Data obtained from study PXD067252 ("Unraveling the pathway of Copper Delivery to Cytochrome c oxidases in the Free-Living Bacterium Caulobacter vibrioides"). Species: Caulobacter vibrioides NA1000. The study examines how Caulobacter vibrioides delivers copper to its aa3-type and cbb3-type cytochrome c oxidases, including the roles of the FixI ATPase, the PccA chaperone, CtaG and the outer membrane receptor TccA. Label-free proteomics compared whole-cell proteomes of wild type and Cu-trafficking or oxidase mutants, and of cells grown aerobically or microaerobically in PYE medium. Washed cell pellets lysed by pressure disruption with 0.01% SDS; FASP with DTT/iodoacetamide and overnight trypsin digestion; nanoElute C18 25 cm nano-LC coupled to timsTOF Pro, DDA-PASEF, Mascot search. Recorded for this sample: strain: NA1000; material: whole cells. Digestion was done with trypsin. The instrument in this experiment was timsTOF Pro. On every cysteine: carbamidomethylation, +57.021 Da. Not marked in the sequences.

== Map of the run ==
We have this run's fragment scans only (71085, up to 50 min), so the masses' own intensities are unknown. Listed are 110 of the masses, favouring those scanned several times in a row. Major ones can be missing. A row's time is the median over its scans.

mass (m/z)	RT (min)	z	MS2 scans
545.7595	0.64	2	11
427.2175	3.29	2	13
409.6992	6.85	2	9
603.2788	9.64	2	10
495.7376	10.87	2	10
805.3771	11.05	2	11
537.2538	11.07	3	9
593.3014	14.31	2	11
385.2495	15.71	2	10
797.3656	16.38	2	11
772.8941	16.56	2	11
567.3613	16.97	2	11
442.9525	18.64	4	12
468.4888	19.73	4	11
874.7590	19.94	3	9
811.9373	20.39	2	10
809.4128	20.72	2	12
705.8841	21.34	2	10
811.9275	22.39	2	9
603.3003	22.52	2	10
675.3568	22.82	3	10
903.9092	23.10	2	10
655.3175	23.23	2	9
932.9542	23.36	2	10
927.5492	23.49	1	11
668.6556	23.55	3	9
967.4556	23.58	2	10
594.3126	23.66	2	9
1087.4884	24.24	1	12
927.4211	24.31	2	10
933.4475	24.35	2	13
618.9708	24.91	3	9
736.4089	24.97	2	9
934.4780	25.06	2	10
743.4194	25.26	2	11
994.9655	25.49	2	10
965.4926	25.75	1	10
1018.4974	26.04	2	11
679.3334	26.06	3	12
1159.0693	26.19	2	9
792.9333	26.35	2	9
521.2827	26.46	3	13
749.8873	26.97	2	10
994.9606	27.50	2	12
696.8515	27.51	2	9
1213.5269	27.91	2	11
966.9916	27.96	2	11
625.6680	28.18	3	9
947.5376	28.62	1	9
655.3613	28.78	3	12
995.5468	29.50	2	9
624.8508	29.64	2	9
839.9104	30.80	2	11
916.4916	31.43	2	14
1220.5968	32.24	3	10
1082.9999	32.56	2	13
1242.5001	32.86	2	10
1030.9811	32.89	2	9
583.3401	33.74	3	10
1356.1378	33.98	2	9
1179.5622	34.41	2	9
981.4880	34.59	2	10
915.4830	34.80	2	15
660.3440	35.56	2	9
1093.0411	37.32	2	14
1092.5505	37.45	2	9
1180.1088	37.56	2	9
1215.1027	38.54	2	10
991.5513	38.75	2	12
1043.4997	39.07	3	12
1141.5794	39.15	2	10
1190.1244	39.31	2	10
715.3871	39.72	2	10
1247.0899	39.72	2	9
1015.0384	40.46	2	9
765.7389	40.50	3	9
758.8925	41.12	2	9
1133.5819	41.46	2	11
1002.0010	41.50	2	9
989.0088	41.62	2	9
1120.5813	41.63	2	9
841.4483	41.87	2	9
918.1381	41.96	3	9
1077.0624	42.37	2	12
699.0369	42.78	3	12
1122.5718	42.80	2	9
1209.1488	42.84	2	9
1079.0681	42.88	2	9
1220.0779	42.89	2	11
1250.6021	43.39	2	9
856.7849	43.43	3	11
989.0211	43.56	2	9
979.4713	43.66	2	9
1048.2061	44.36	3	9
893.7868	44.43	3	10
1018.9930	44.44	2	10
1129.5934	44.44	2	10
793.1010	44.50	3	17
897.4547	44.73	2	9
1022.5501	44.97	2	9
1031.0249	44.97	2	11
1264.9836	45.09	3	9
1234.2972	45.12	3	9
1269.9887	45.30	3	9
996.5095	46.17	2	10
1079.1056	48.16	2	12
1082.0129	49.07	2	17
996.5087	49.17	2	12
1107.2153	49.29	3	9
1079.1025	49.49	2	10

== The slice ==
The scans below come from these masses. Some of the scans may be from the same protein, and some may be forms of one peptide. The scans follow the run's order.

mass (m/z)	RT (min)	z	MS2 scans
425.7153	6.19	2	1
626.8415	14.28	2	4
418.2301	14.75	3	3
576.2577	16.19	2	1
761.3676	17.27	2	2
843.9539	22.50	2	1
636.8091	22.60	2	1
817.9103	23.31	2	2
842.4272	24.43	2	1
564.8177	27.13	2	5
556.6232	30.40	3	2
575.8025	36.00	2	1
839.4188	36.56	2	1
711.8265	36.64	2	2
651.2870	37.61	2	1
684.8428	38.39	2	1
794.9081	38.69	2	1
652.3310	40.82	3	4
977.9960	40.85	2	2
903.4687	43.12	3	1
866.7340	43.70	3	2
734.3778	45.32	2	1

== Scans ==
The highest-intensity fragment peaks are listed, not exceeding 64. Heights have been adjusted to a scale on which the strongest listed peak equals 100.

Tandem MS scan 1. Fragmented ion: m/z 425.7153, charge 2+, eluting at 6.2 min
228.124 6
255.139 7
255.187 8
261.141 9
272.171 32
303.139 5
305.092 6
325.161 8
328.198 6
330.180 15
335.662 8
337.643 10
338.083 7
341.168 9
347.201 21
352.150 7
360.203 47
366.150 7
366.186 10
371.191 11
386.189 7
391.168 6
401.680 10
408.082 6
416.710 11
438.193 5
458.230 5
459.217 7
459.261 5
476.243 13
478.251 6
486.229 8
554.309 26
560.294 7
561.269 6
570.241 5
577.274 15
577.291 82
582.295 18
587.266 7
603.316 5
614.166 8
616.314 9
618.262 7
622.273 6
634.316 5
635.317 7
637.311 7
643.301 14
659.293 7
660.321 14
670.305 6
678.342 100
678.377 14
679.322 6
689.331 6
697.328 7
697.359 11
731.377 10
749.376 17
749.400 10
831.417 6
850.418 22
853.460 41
Assignments:
m/z 347.20: y3
m/z 476.24: y4
m/z 577.29: y5
m/z 678.34: y6
m/z 749.38: y7
m/z 458.23: y4-H2O
m/z 459.22: y4-NH3
m/z 660.32: y6-H2O
m/z 366.19: y7-H2O^2
m/z 416.71: parent-H2O^2
m/z 850.42: parent
Best match: TATTEATR [99%]
Source protein: Alpha-ketoglutarate permease (CCNA_01071, A0A0H3C6F0)

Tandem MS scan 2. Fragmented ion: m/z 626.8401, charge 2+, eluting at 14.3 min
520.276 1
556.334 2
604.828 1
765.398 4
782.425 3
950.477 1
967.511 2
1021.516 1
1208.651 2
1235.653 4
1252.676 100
Assignments:
m/z 556.33: y4
m/z 782.43: y6
m/z 967.51: y8
m/z 765.40: y6-NH3
m/z 950.48: y8-NH3
m/z 1021.52: y9-NH3
m/z 1252.68: parent
Best match: TLAGQPEQRPR [90%]
Source protein: Zinc metalloprotease (CCNA_03619, A0A0H3CCN8)

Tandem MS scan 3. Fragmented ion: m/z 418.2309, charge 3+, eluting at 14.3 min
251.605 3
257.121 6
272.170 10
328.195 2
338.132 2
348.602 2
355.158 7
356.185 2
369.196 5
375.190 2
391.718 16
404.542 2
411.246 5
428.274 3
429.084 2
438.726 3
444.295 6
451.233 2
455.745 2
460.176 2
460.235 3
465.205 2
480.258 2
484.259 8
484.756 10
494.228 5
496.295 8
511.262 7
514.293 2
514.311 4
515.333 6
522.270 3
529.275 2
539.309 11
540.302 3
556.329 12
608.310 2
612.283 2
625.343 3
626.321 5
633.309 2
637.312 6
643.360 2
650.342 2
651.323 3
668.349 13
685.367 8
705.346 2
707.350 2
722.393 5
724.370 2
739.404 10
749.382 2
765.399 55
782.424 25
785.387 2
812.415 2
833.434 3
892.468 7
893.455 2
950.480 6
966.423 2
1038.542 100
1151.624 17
Assignments:
m/z 272.17: y2
m/z 428.27: y3
m/z 556.33: y4
m/z 685.37: y5
m/z 782.42: y6
m/z 391.72: y6^2
m/z 455.75: y7^2
m/z 484.26: y8^2
m/z 1038.54: y9
m/z 1151.62: y10
m/z 411.25: y3-NH3
m/z 539.31: y4-NH3
m/z 668.35: y5-NH3
m/z 765.40: y6-NH3
m/z 892.47: y7-H2O
m/z 893.46: y7-NH3
m/z 950.48: y8-NH3
m/z 511.26: y9-NH3^2
m/z 355.16: int. QPE
m/z 608.31: int. PEQRP
Best match: TLAGQPEQRPR [99%]
Source protein: Zinc metalloprotease (CCNA_03619, A0A0H3CCN8)

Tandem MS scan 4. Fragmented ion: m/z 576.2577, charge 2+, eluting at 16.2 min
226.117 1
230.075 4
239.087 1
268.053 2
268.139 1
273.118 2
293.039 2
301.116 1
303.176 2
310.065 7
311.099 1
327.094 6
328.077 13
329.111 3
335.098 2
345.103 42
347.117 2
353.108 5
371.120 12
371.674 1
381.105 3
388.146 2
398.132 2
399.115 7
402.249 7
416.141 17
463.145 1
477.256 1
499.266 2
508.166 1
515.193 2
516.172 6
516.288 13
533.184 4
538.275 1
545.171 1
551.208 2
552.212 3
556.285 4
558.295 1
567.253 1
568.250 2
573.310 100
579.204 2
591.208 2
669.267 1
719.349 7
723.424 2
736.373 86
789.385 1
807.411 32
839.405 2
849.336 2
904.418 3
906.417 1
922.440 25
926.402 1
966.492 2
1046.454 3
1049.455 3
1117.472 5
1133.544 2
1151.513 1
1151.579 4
Assignments:
m/z 303.18: y2
m/z 402.25: y3
m/z 516.29: y4
m/z 573.31: y5
m/z 736.37: y6
m/z 807.41: y7
m/z 922.44: y8
m/z 230.08: b2
m/z 345.10: b3
m/z 416.14: b4
m/z 579.20: b5
m/z 849.34: b8
m/z 499.27: y4-NH3
m/z 556.29: y5-NH3
m/z 719.35: y6-NH3
m/z 904.42: y8-H2O
m/z 327.09: b3-H2O
m/z 328.08: b3-NH3
m/z 398.13: b4-H2O
m/z 399.12: b4-NH3
m/z 388.15: a4
m/z 551.21: a5
m/z 567.25: parent-H2O^2
m/z 1151.51: parent
m/z 301.12: int. NDA
Best match: DNDAYGNVQR [99%]
Source protein: Zinc metalloprotease (CCNA_03619, A0A0H3CCN8)

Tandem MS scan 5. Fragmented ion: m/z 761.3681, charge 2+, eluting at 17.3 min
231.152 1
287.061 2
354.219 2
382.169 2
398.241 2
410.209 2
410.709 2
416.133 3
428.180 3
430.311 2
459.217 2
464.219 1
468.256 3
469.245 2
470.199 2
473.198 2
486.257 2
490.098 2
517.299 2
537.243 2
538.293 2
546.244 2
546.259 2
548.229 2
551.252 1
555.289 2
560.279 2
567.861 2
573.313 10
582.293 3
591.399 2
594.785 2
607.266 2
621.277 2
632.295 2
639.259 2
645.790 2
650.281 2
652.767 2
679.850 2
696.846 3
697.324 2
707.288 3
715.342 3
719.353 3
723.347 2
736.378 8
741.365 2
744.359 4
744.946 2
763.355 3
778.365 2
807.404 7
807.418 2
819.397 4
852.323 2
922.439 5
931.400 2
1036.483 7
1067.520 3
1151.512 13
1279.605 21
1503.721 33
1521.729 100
Relative to scan 4, this peptide measures about 370.22 Da heavier. Recurring here: scan 4's y5, y6, y7 and y8.
Assignments:
m/z 573.31: y5
m/z 736.38: y6
m/z 807.40: y7
m/z 922.44: y8
m/z 1036.48: y9
m/z 1151.51: y10
m/z 1279.61: y11
m/z 696.85: y12^2
m/z 486.26: b4
m/z 719.35: y6-NH3
m/z 582.29: b5-H2O
m/z 697.32: b6-H2O
m/z 1521.73: parent
m/z 473.20: int. KDND
Best match: EIKDNDAYGNVQR [99%]
Source protein: Zinc metalloprotease (CCNA_03619, A0A0H3CCN8)

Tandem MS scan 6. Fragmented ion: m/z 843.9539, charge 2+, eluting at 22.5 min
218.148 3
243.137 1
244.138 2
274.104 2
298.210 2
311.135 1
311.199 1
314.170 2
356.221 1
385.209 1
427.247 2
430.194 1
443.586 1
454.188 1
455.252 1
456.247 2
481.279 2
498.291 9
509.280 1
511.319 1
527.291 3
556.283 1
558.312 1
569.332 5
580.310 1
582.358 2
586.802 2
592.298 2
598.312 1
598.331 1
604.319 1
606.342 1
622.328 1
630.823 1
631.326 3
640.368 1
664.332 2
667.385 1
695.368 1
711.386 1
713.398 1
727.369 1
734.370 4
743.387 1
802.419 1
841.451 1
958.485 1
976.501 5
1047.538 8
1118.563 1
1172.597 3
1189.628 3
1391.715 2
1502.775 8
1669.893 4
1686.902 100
Assignments:
m/z 218.15: y2
m/z 592.30: y6
m/z 734.37: y8
m/z 976.50: y10
m/z 1047.54: y11
m/z 1118.56: y12
m/z 1189.63: y13
m/z 630.82: y14^2
m/z 1502.78: y16
m/z 298.21: b3
m/z 427.25: b4
m/z 498.29: b5
m/z 569.33: b6
m/z 640.37: b7
m/z 958.49: y10-H2O
m/z 1172.60: y13-NH3
m/z 586.80: y13-NH3^2
m/z 622.33: y14-NH3^2
m/z 743.39: y16-NH3^2
m/z 1686.90: parent
m/z 274.10: int. TGD
m/z 314.17: int. IEA
m/z 385.21: int. IEAA
Best match: AIIEAAAANKAATGDTAK [99%]
Source protein: Zinc metalloprotease (CCNA_03619, A0A0H3CCN8)

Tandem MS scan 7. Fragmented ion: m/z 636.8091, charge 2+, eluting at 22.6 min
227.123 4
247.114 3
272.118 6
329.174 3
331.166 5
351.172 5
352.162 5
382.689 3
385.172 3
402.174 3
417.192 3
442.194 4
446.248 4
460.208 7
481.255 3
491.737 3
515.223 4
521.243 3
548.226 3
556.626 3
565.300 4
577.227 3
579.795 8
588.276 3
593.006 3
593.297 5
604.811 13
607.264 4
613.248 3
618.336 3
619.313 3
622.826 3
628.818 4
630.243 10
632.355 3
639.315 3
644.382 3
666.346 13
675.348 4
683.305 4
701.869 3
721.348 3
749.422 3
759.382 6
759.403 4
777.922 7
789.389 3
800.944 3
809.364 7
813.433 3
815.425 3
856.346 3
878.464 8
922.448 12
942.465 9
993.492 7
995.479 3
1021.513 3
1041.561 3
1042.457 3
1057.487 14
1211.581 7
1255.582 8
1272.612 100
Assignments:
m/z 351.17: y3
m/z 565.30: y5
m/z 666.35: y6
m/z 813.43: y7
m/z 942.47: y8
m/z 1057.49: y9
m/z 593.30: y10^2
m/z 331.17: b3
m/z 460.21: b4
m/z 607.26: b5
m/z 809.36: b7
m/z 922.45: b8
m/z 749.42: y7-CH4SO
m/z 878.46: y8-CH4SO
m/z 993.49: y9-CH4SO
m/z 442.19: b4-H2O
m/z 604.81: parent-CH4SO^2
m/z 1272.61: parent
Best match: SKDEFTTLM[Oxidation]GK [99%]
Source protein: Zinc metalloprotease (CCNA_03619, A0A0H3CCN8)

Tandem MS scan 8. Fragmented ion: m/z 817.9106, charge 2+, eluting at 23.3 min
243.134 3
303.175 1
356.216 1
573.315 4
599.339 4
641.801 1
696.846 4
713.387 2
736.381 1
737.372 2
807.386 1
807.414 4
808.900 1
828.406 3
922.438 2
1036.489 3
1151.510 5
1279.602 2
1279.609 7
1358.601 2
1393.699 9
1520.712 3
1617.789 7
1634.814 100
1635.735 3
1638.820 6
Compared with scan 5, the neutral mass is about 113.09 Da heavier. Recurring here: scan 5's y5, y6, y7, y8, y9, y10, y11 and y12^2. Moved by the same mass: that scan's b4 to 599.34 (b5 here).
Assignments:
m/z 303.18: y2
m/z 573.32: y5
m/z 736.38: y6
m/z 807.41: y7
m/z 922.44: y8
m/z 1036.49: y9
m/z 1151.51: y10
m/z 1279.60: y11
m/z 696.85: y12^2
m/z 243.13: b2
m/z 356.22: b3
m/z 599.34: b5
m/z 713.39: b6
m/z 828.41: b7
m/z 808.90: parent-H2O^2
m/z 1634.81: parent
Best match: LEIKDNDAYGNVQR [99%]
Source protein: Zinc metalloprotease (CCNA_03619, A0A0H3CCN8)

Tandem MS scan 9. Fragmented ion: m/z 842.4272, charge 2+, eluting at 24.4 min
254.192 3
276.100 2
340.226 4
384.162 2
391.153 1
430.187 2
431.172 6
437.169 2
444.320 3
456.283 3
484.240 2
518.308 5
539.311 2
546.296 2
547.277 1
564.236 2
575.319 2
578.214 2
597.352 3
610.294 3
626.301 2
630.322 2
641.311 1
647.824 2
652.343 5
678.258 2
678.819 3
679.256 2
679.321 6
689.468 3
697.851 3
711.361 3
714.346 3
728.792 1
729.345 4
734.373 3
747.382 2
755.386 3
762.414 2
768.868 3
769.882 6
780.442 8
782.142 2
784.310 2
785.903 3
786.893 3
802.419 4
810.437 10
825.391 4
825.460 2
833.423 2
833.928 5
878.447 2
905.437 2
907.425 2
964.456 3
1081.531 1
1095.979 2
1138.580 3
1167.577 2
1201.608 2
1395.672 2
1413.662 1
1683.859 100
Assignments:
m/z 652.34: y6
m/z 780.44: y7
m/z 1081.53: y9
m/z 1138.58: y10
m/z 678.82: y12^2
m/z 729.35: y13^2
m/z 785.90: y14^2
m/z 546.30: b5
m/z 762.41: y7-H2O
m/z 878.45: y8-NH3
m/z 810.44: parent-CH4SO^2
m/z 833.42: parent-H2O^2
m/z 833.93: parent-NH3^2
m/z 1683.86: parent
Best match: LLTM[Oxidation]AGWDKPAEHAK [90%]
Source protein: Zinc metalloprotease (CCNA_03619, A0A0H3CCN8)

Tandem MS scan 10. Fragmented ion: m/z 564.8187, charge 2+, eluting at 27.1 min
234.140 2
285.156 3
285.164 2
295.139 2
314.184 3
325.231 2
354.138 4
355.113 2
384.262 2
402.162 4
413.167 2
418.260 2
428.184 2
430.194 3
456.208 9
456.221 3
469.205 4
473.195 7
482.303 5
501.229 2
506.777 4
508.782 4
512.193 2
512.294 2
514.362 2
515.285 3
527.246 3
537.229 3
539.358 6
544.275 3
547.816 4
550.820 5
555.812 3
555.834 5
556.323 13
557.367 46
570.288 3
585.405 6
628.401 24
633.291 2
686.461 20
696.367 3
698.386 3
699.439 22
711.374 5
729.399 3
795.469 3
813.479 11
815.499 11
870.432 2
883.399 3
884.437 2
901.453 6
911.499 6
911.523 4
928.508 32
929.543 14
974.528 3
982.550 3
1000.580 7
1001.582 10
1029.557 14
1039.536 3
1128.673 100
Assignments:
m/z 557.37: y5
m/z 628.40: y6
m/z 699.44: y7
m/z 813.48: y8
m/z 928.51: y9
m/z 1029.56: y10
m/z 515.29: y10^2
m/z 430.19: b4
m/z 501.23: b5
m/z 539.36: y5-H2O
m/z 795.47: y8-H2O
m/z 413.17: b4-NH3
m/z 555.81: parent-H2O^2
m/z 402.16: int. TDNA
Best match: VTDNAAPLLSK [99%]
Source protein: Zinc metalloprotease (CCNA_03619, A0A0H3CCN8)
Probable second peptide in the scan: KANETALLLR/2 at m/z 564.84, with b3 314.18, b5 544.28, y5 585.41, y7 815.50, y8 929.54, y9 1000.58

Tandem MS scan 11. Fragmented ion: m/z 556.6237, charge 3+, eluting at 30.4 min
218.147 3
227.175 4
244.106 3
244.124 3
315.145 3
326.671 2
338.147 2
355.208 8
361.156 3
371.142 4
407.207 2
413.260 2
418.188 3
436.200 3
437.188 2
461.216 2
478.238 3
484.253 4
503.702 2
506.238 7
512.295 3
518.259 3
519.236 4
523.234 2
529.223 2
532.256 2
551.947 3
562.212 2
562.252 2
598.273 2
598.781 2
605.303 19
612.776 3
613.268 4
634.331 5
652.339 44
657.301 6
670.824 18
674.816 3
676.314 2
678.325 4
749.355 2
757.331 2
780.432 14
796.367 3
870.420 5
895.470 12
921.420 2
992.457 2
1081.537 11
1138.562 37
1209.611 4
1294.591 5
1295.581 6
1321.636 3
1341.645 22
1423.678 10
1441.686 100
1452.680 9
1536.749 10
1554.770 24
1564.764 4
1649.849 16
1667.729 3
Compared with scan 9, the neutral mass is about 15.99 Da lighter. The peaks in common include scan 9's y6, y7, y9 and y10. Shifted by that mass, divided by the ion's charge: that scan's y12^2 to 670.82.
Assignments:
m/z 218.15: y2
m/z 355.21: y3
m/z 484.25: y4
m/z 652.34: y6
m/z 326.67: y6^2
m/z 780.43: y7
m/z 895.47: y8
m/z 1081.54: y9
m/z 1138.56: y10
m/z 1209.61: y11
m/z 605.30: y11^2
m/z 670.82: y12^2
m/z 1441.69: y13
m/z 1554.77: y14
m/z 227.18: b2
m/z 634.33: y6-H2O
m/z 1423.68: y13-H2O
m/z 1536.75: y14-H2O
m/z 512.30: b5-H2O
m/z 870.42: b8-H2O
m/z 244.11: int. GW
m/z 315.15: int. AGW
m/z 338.15: int. AEH
m/z 361.16: int. TMAG
m/z 506.24: int. PAEHA
Best match: LLTMAGWDKPAEHAK [99%]
Source protein: Zinc metalloprotease (CCNA_03619, A0A0H3CCN8)

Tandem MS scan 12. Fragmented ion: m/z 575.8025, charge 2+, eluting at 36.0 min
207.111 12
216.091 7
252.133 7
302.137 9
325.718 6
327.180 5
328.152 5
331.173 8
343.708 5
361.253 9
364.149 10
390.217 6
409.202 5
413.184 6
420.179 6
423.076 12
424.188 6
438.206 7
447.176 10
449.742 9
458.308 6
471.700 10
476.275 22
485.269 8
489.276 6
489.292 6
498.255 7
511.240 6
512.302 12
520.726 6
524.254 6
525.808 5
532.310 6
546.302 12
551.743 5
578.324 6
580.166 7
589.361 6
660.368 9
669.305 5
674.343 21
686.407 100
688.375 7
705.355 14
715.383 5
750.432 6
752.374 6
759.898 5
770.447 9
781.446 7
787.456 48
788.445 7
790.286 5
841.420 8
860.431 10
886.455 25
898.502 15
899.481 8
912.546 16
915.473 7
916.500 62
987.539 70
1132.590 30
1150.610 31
Assignments:
m/z 476.28: y4
m/z 589.36: y5
m/z 686.41: y6
m/z 343.71: y6^2
m/z 787.46: y7
m/z 916.50: y8
m/z 987.54: y9
m/z 364.15: b3
m/z 898.50: y8-H2O
m/z 899.48: y8-NH3
m/z 449.74: y8-H2O^2
m/z 485.27: y9-H2O^2
m/z 207.11: a2
m/z 302.14: int. AET
m/z 328.15: int. ETP
Best match: YAETPLDTLK [99%]
Source protein: Zinc metalloprotease (CCNA_03619, A0A0H3CCN8)

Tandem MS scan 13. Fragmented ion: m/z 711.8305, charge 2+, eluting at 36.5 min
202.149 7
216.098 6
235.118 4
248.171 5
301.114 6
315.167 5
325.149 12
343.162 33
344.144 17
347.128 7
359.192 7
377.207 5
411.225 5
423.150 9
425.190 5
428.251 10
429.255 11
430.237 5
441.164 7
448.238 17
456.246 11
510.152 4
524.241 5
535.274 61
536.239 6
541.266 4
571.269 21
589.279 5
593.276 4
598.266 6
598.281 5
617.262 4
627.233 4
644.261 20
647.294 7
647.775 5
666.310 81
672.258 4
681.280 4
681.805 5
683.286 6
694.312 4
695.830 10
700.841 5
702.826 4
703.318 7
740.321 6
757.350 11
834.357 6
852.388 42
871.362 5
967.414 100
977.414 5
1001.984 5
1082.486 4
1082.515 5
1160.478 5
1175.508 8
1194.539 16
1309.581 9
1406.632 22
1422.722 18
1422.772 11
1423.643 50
Assignments:
m/z 377.21: y3
m/z 448.24: y4
m/z 535.27: y5
m/z 666.31: y6
m/z 852.39: y7
m/z 967.41: y8
m/z 1194.54: y10
m/z 1309.58: y11
m/z 343.16: b3
m/z 456.25: b4
m/z 571.27: b5
m/z 757.35: b6
m/z 1175.51: b10
m/z 359.19: y3-H2O
m/z 430.24: y4-H2O
m/z 325.15: b3-H2O
m/z 740.32: b6-NH3
m/z 871.36: b7-NH3
m/z 315.17: a3
m/z 428.25: a4
m/z 702.83: parent-H2O^2
m/z 703.32: parent-NH3^2
Best match: IDNLDWMSAETK [99%]
Source protein: Zinc metalloprotease (CCNA_03619, A0A0H3CCN8)

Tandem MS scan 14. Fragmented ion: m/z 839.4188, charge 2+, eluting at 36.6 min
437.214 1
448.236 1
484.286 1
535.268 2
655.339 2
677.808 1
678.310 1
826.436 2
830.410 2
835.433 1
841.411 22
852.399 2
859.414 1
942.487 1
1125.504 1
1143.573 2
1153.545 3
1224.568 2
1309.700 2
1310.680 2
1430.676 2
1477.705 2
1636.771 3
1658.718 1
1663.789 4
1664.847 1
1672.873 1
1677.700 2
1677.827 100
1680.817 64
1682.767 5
Against scan 13, the neutral mass is about 255.18 Da heavier. Recurring here: that scan's y4, y5 and y7. Moved by the same mass: that scan's b5 to 826.44 (b7 here), b10 to 1430.68 (b12 here).
Assignments:
m/z 448.24: y4
m/z 535.27: y5
m/z 852.40: y7
m/z 484.29: b4
m/z 826.44: b7
m/z 1143.57: b9
m/z 1430.68: b12
m/z 830.41: parent-H2O^2
m/z 1677.83: parent
Best match: VRIDNLDWMSAETK [90%]
Source protein: Zinc metalloprotease (CCNA_03619, A0A0H3CCN8)

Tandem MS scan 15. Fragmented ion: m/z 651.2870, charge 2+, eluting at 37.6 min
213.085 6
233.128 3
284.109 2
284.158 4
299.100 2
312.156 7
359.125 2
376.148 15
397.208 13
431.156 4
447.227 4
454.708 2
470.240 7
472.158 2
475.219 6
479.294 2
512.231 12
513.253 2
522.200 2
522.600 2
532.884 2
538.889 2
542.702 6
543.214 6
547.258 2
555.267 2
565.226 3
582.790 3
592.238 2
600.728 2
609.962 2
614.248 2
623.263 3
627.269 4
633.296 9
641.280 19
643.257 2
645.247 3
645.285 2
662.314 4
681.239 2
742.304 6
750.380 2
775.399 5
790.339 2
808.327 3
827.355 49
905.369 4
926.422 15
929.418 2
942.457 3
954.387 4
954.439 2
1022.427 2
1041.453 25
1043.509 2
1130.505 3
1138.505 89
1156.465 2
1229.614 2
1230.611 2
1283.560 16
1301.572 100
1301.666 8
Assignments:
m/z 397.21: y3
m/z 512.23: y4
m/z 641.28: y5
m/z 827.36: y6
m/z 926.42: y7
m/z 1041.45: y8
m/z 1138.51: y9
m/z 376.15: b3
m/z 475.22: b4
m/z 790.34: b6
m/z 905.37: b7
m/z 623.26: y5-H2O
m/z 454.71: y7-H2O^2
m/z 233.13: a2
m/z 447.23: a4
m/z 1301.57: parent
m/z 213.09: int. PD
m/z 312.16: int. PDV
m/z 431.16: int. WED
m/z 742.30: int. PDVWED
Best match: YPDVWEDYSK [99%]
Source protein: Zinc metalloprotease (CCNA_03619, A0A0H3CCN8)

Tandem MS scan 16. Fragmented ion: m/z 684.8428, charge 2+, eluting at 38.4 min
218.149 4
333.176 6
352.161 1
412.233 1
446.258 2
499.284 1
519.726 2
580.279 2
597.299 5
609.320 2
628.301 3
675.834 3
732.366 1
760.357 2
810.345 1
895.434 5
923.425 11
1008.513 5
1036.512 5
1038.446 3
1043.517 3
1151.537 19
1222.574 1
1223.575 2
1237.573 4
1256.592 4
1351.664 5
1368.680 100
Assignments:
m/z 218.15: y2
m/z 333.18: y3
m/z 446.26: y4
m/z 609.32: y5
m/z 1043.52: y8
m/z 628.30: y10^2
m/z 597.30: b5
m/z 760.36: b6
m/z 923.43: b7
m/z 1036.51: b8
m/z 1151.54: b9
m/z 1222.57: b10
m/z 1237.57: y10-H2O
m/z 580.28: b5-NH3
m/z 732.37: a6
m/z 895.43: a7
m/z 1008.51: a8
m/z 675.83: parent-H2O^2
m/z 1368.68: parent
m/z 810.35: int. PDRDYY
m/z 1223.58: b10 M+1
Best match: LPDRDYYLDAK [99%]
Source protein: Zinc metalloprotease (CCNA_03619, A0A0H3CCN8)

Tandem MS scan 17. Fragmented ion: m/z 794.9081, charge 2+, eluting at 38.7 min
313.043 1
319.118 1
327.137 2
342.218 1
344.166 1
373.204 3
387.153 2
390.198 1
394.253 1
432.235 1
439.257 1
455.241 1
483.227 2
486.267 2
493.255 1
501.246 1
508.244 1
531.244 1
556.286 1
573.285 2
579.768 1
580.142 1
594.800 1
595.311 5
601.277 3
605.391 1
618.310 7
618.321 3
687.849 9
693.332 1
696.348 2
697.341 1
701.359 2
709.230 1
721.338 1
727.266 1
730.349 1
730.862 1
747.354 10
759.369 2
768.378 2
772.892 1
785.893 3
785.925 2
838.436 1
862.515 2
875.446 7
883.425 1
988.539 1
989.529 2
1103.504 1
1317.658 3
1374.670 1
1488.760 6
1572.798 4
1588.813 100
Assignments:
m/z 432.24: y3
m/z 618.31: y4
m/z 747.35: y5
m/z 875.45: y6
m/z 988.54: y7
m/z 594.80: y9^2
m/z 1317.66: y10
m/z 1374.67: y11
m/z 687.85: y11^2
m/z 601.28: b6
m/z 344.17: y2-NH3
m/z 486.27: y7-NH3^2
m/z 696.35: b7-H2O
m/z 573.29: a6
m/z 785.89: parent-H2O^2
m/z 1588.81: parent
Best match: TLGEEALKEWAWR [99%]
Source protein: Alpha-ketoglutarate permease (CCNA_01071, A0A0H3C6F0)

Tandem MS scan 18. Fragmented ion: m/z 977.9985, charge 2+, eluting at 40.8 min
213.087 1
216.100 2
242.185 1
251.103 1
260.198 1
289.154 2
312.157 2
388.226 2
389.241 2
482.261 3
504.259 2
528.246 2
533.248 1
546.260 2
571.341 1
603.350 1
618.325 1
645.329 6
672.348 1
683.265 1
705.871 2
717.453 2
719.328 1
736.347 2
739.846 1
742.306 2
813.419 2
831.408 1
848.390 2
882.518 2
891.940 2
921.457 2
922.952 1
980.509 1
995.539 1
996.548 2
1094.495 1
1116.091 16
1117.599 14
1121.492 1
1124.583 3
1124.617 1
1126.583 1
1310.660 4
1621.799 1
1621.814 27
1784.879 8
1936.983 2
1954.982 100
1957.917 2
Assignments:
m/z 260.20: y2
m/z 389.24: y3
m/z 717.45: y6
m/z 995.54: y8
m/z 1124.58: y9
m/z 1310.66: y10
m/z 1621.81: y13
m/z 1784.88: y14
m/z 921.46: y15^2
m/z 546.26: b5
m/z 645.33: b6
m/z 831.41: b7
m/z 848.39: b14^2
m/z 242.19: y2-H2O
m/z 528.25: b5-H2O
m/z 1954.98: parent
m/z 312.16: int. PDV
m/z 742.31: int. PDVWED
Best match: IGYPDVWEDYSKLEIK [99%]
Source protein: Zinc metalloprotease (CCNA_03619, A0A0H3CCN8)

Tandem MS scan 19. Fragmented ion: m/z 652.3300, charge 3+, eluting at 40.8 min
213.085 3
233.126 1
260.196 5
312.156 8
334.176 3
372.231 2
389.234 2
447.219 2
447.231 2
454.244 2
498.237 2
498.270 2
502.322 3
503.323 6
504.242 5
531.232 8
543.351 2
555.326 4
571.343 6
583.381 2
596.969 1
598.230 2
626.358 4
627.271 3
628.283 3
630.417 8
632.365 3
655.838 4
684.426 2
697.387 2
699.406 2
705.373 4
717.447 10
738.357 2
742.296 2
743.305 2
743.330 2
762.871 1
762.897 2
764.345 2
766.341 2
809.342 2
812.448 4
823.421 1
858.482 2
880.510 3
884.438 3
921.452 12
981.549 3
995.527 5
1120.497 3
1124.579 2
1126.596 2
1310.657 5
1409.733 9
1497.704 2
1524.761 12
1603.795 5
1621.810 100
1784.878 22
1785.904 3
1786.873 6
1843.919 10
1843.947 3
Same neutral mass as scan 18, in a different charge state and at about the same time. Shared peaks include that scan's y3, y6, y8, y9, y10, y13, y14 and y15^2.
Assignments:
m/z 260.20: y2
m/z 389.23: y3
m/z 502.32: y4
m/z 630.42: y5
m/z 717.45: y6
m/z 880.51: y7
m/z 995.53: y8
m/z 498.27: y8^2
m/z 1124.58: y9
m/z 1310.66: y10
m/z 655.84: y10^2
m/z 1409.73: y11
m/z 705.37: y11^2
m/z 1524.76: y12
m/z 762.87: y12^2
m/z 1621.81: y13
m/z 1784.88: y14
m/z 921.45: y15^2
m/z 334.18: b3
m/z 1603.80: y13-H2O
m/z 884.44: y14-NH3^2
m/z 213.09: int. PD
m/z 312.16: int. PDV
m/z 498.24: int. PDVW
Best match: IGYPDVWEDYSKLEIK [99%]
Source protein: Zinc metalloprotease (CCNA_03619, A0A0H3CCN8)

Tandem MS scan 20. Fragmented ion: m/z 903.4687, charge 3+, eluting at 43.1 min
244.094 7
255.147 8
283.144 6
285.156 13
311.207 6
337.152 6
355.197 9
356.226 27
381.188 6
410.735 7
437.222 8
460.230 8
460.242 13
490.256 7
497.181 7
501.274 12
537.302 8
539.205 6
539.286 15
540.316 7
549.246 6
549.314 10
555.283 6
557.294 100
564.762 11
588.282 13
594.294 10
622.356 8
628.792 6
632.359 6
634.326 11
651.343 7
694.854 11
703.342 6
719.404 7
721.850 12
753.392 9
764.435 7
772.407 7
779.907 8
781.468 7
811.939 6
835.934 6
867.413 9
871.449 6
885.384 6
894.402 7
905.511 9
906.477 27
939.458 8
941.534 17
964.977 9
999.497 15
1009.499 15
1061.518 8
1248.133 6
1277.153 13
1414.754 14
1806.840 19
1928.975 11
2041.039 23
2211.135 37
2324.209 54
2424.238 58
Assignments:
m/z 460.24: y4
m/z 557.29: y5
m/z 867.41: y7
m/z 1009.50: y9
m/z 835.93: y15^2
m/z 871.45: y16^2
m/z 2041.04: y19
m/z 2211.14: y21
m/z 2424.24: y23
m/z 1248.13: y24^2
m/z 285.16: b4
m/z 555.28: b7
m/z 781.47: b9
m/z 539.29: y5-H2O
m/z 651.34: b8-NH3
m/z 764.44: b9-NH3
Best match: GVGAVNGLLGEAVGKDYVAAYFPPESK [90%]
Source protein: Zinc metalloprotease (CCNA_03619, A0A0H3CCN8)

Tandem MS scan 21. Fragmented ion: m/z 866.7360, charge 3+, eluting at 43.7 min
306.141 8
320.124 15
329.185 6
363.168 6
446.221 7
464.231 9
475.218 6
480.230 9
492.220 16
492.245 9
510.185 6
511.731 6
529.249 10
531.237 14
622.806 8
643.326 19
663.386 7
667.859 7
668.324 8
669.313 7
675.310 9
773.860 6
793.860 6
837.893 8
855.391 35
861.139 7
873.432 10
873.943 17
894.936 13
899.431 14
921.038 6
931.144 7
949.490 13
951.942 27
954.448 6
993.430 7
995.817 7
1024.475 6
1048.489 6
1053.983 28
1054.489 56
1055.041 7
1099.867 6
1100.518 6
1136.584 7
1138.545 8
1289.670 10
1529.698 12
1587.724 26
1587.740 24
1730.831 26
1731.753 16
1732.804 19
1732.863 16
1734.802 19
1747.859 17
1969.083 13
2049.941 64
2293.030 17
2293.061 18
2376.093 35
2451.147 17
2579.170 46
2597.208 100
Assignments:
m/z 855.39: y7
m/z 492.25: y8^2
m/z 1587.74: y14
m/z 837.89: y15^2
m/z 951.94: y17^2
m/z 2049.94: y18
m/z 1053.98: y19^2
m/z 2293.06: y20
m/z 2451.15: y22
m/z 306.14: b3
m/z 492.22: b4
m/z 2376.09: y21-H2O
m/z 531.24: b5-H2O
m/z 993.43: b9-H2O
m/z 464.23: a4
m/z 320.12: int. GFD
m/z 1054.49: y19^2 M+1
Best match: FGTWGFDLSGMDTTVKPGEDFYK [90%]
Source protein: Zinc metalloprotease (CCNA_03619, A0A0H3CCN8)

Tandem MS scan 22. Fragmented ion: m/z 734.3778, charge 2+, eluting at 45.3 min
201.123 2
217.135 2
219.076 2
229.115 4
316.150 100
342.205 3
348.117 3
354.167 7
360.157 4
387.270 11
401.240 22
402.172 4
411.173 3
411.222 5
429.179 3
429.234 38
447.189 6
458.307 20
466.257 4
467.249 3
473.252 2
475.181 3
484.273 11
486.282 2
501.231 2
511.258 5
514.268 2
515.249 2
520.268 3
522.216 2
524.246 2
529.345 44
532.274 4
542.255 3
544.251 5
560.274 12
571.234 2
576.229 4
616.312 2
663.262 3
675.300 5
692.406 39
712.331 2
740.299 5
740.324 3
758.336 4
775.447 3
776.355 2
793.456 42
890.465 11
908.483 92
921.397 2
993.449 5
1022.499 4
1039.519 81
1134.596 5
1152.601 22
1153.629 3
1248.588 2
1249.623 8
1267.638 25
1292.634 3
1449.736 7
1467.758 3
Assignments: none made
Best match: not identified

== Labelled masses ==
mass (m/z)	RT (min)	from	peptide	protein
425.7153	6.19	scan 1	TATTEATR	Alpha-ketoglutarate permease (A0A0H3C6F0)
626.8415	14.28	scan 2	TLAGQPEQRPR	Zinc metalloprotease (A0A0H3CCN8)
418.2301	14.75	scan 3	TLAGQPEQRPR	Zinc metalloprotease (A0A0H3CCN8)
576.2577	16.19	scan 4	DNDAYGNVQR	Zinc metalloprotease (A0A0H3CCN8)
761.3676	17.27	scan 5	EIKDNDAYGNVQR	Zinc metalloprotease (A0A0H3CCN8)
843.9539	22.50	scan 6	AIIEAAAANKAATGDTAK	Zinc metalloprotease (A0A0H3CCN8)
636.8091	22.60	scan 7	SKDEFTTLM[Oxidation]GK	Zinc metalloprotease (A0A0H3CCN8)
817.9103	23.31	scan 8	LEIKDNDAYGNVQR	Zinc metalloprotease (A0A0H3CCN8)
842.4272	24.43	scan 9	LLTM[Oxidation]AGWDKPAEHAK	Zinc metalloprotease (A0A0H3CCN8)
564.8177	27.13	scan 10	VTDNAAPLLSK	Zinc metalloprotease (A0A0H3CCN8)
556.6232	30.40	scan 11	LLTMAGWDKPAEHAK	Zinc metalloprotease (A0A0H3CCN8)
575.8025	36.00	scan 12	YAETPLDTLK	Zinc metalloprotease (A0A0H3CCN8)
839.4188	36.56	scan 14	VRIDNLDWMSAETK	Zinc metalloprotease (A0A0H3CCN8)
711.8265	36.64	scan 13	IDNLDWMSAETK	Zinc metalloprotease (A0A0H3CCN8)
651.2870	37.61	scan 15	YPDVWEDYSK	Zinc metalloprotease (A0A0H3CCN8)
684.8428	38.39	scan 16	LPDRDYYLDAK	Zinc metalloprotease (A0A0H3CCN8)
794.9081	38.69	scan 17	TLGEEALKEWAWR	Alpha-ketoglutarate permease (A0A0H3C6F0)
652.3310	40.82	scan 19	IGYPDVWEDYSKLEIK	Zinc metalloprotease (A0A0H3CCN8)
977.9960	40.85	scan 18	IGYPDVWEDYSKLEIK	Zinc metalloprotease (A0A0H3CCN8)
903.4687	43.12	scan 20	GVGAVNGLLGEAVGKDYVAAYFPPESK	Zinc metalloprotease (A0A0H3CCN8)
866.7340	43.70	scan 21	FGTWGFDLSGMDTTVKPGEDFYK	Zinc metalloprotease (A0A0H3CCN8)
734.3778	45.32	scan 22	no label	-

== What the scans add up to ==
- Scans 1 and 17: 2 peptides of Alpha-ketoglutarate permease (CCNA_01071, A0A0H3C6F0). These scans cover residues 2-9 and 181-193 of its 477 residues.
- Scans 2, 3, 4, 5, 6, 7, 8, 9, 10, 11, 12, 13, 14, 15, 16, 18, 19, 20 and 21: 16 peptides of Zinc metalloprotease (CCNA_03619, A0A0H3CCN8). These scans cover residues 60-82, 117-134, 168-178, 213-223, 238-252, 325-334, 341-351, 364-374, 378-404, 420-433 and 447-472 of its 706 residues.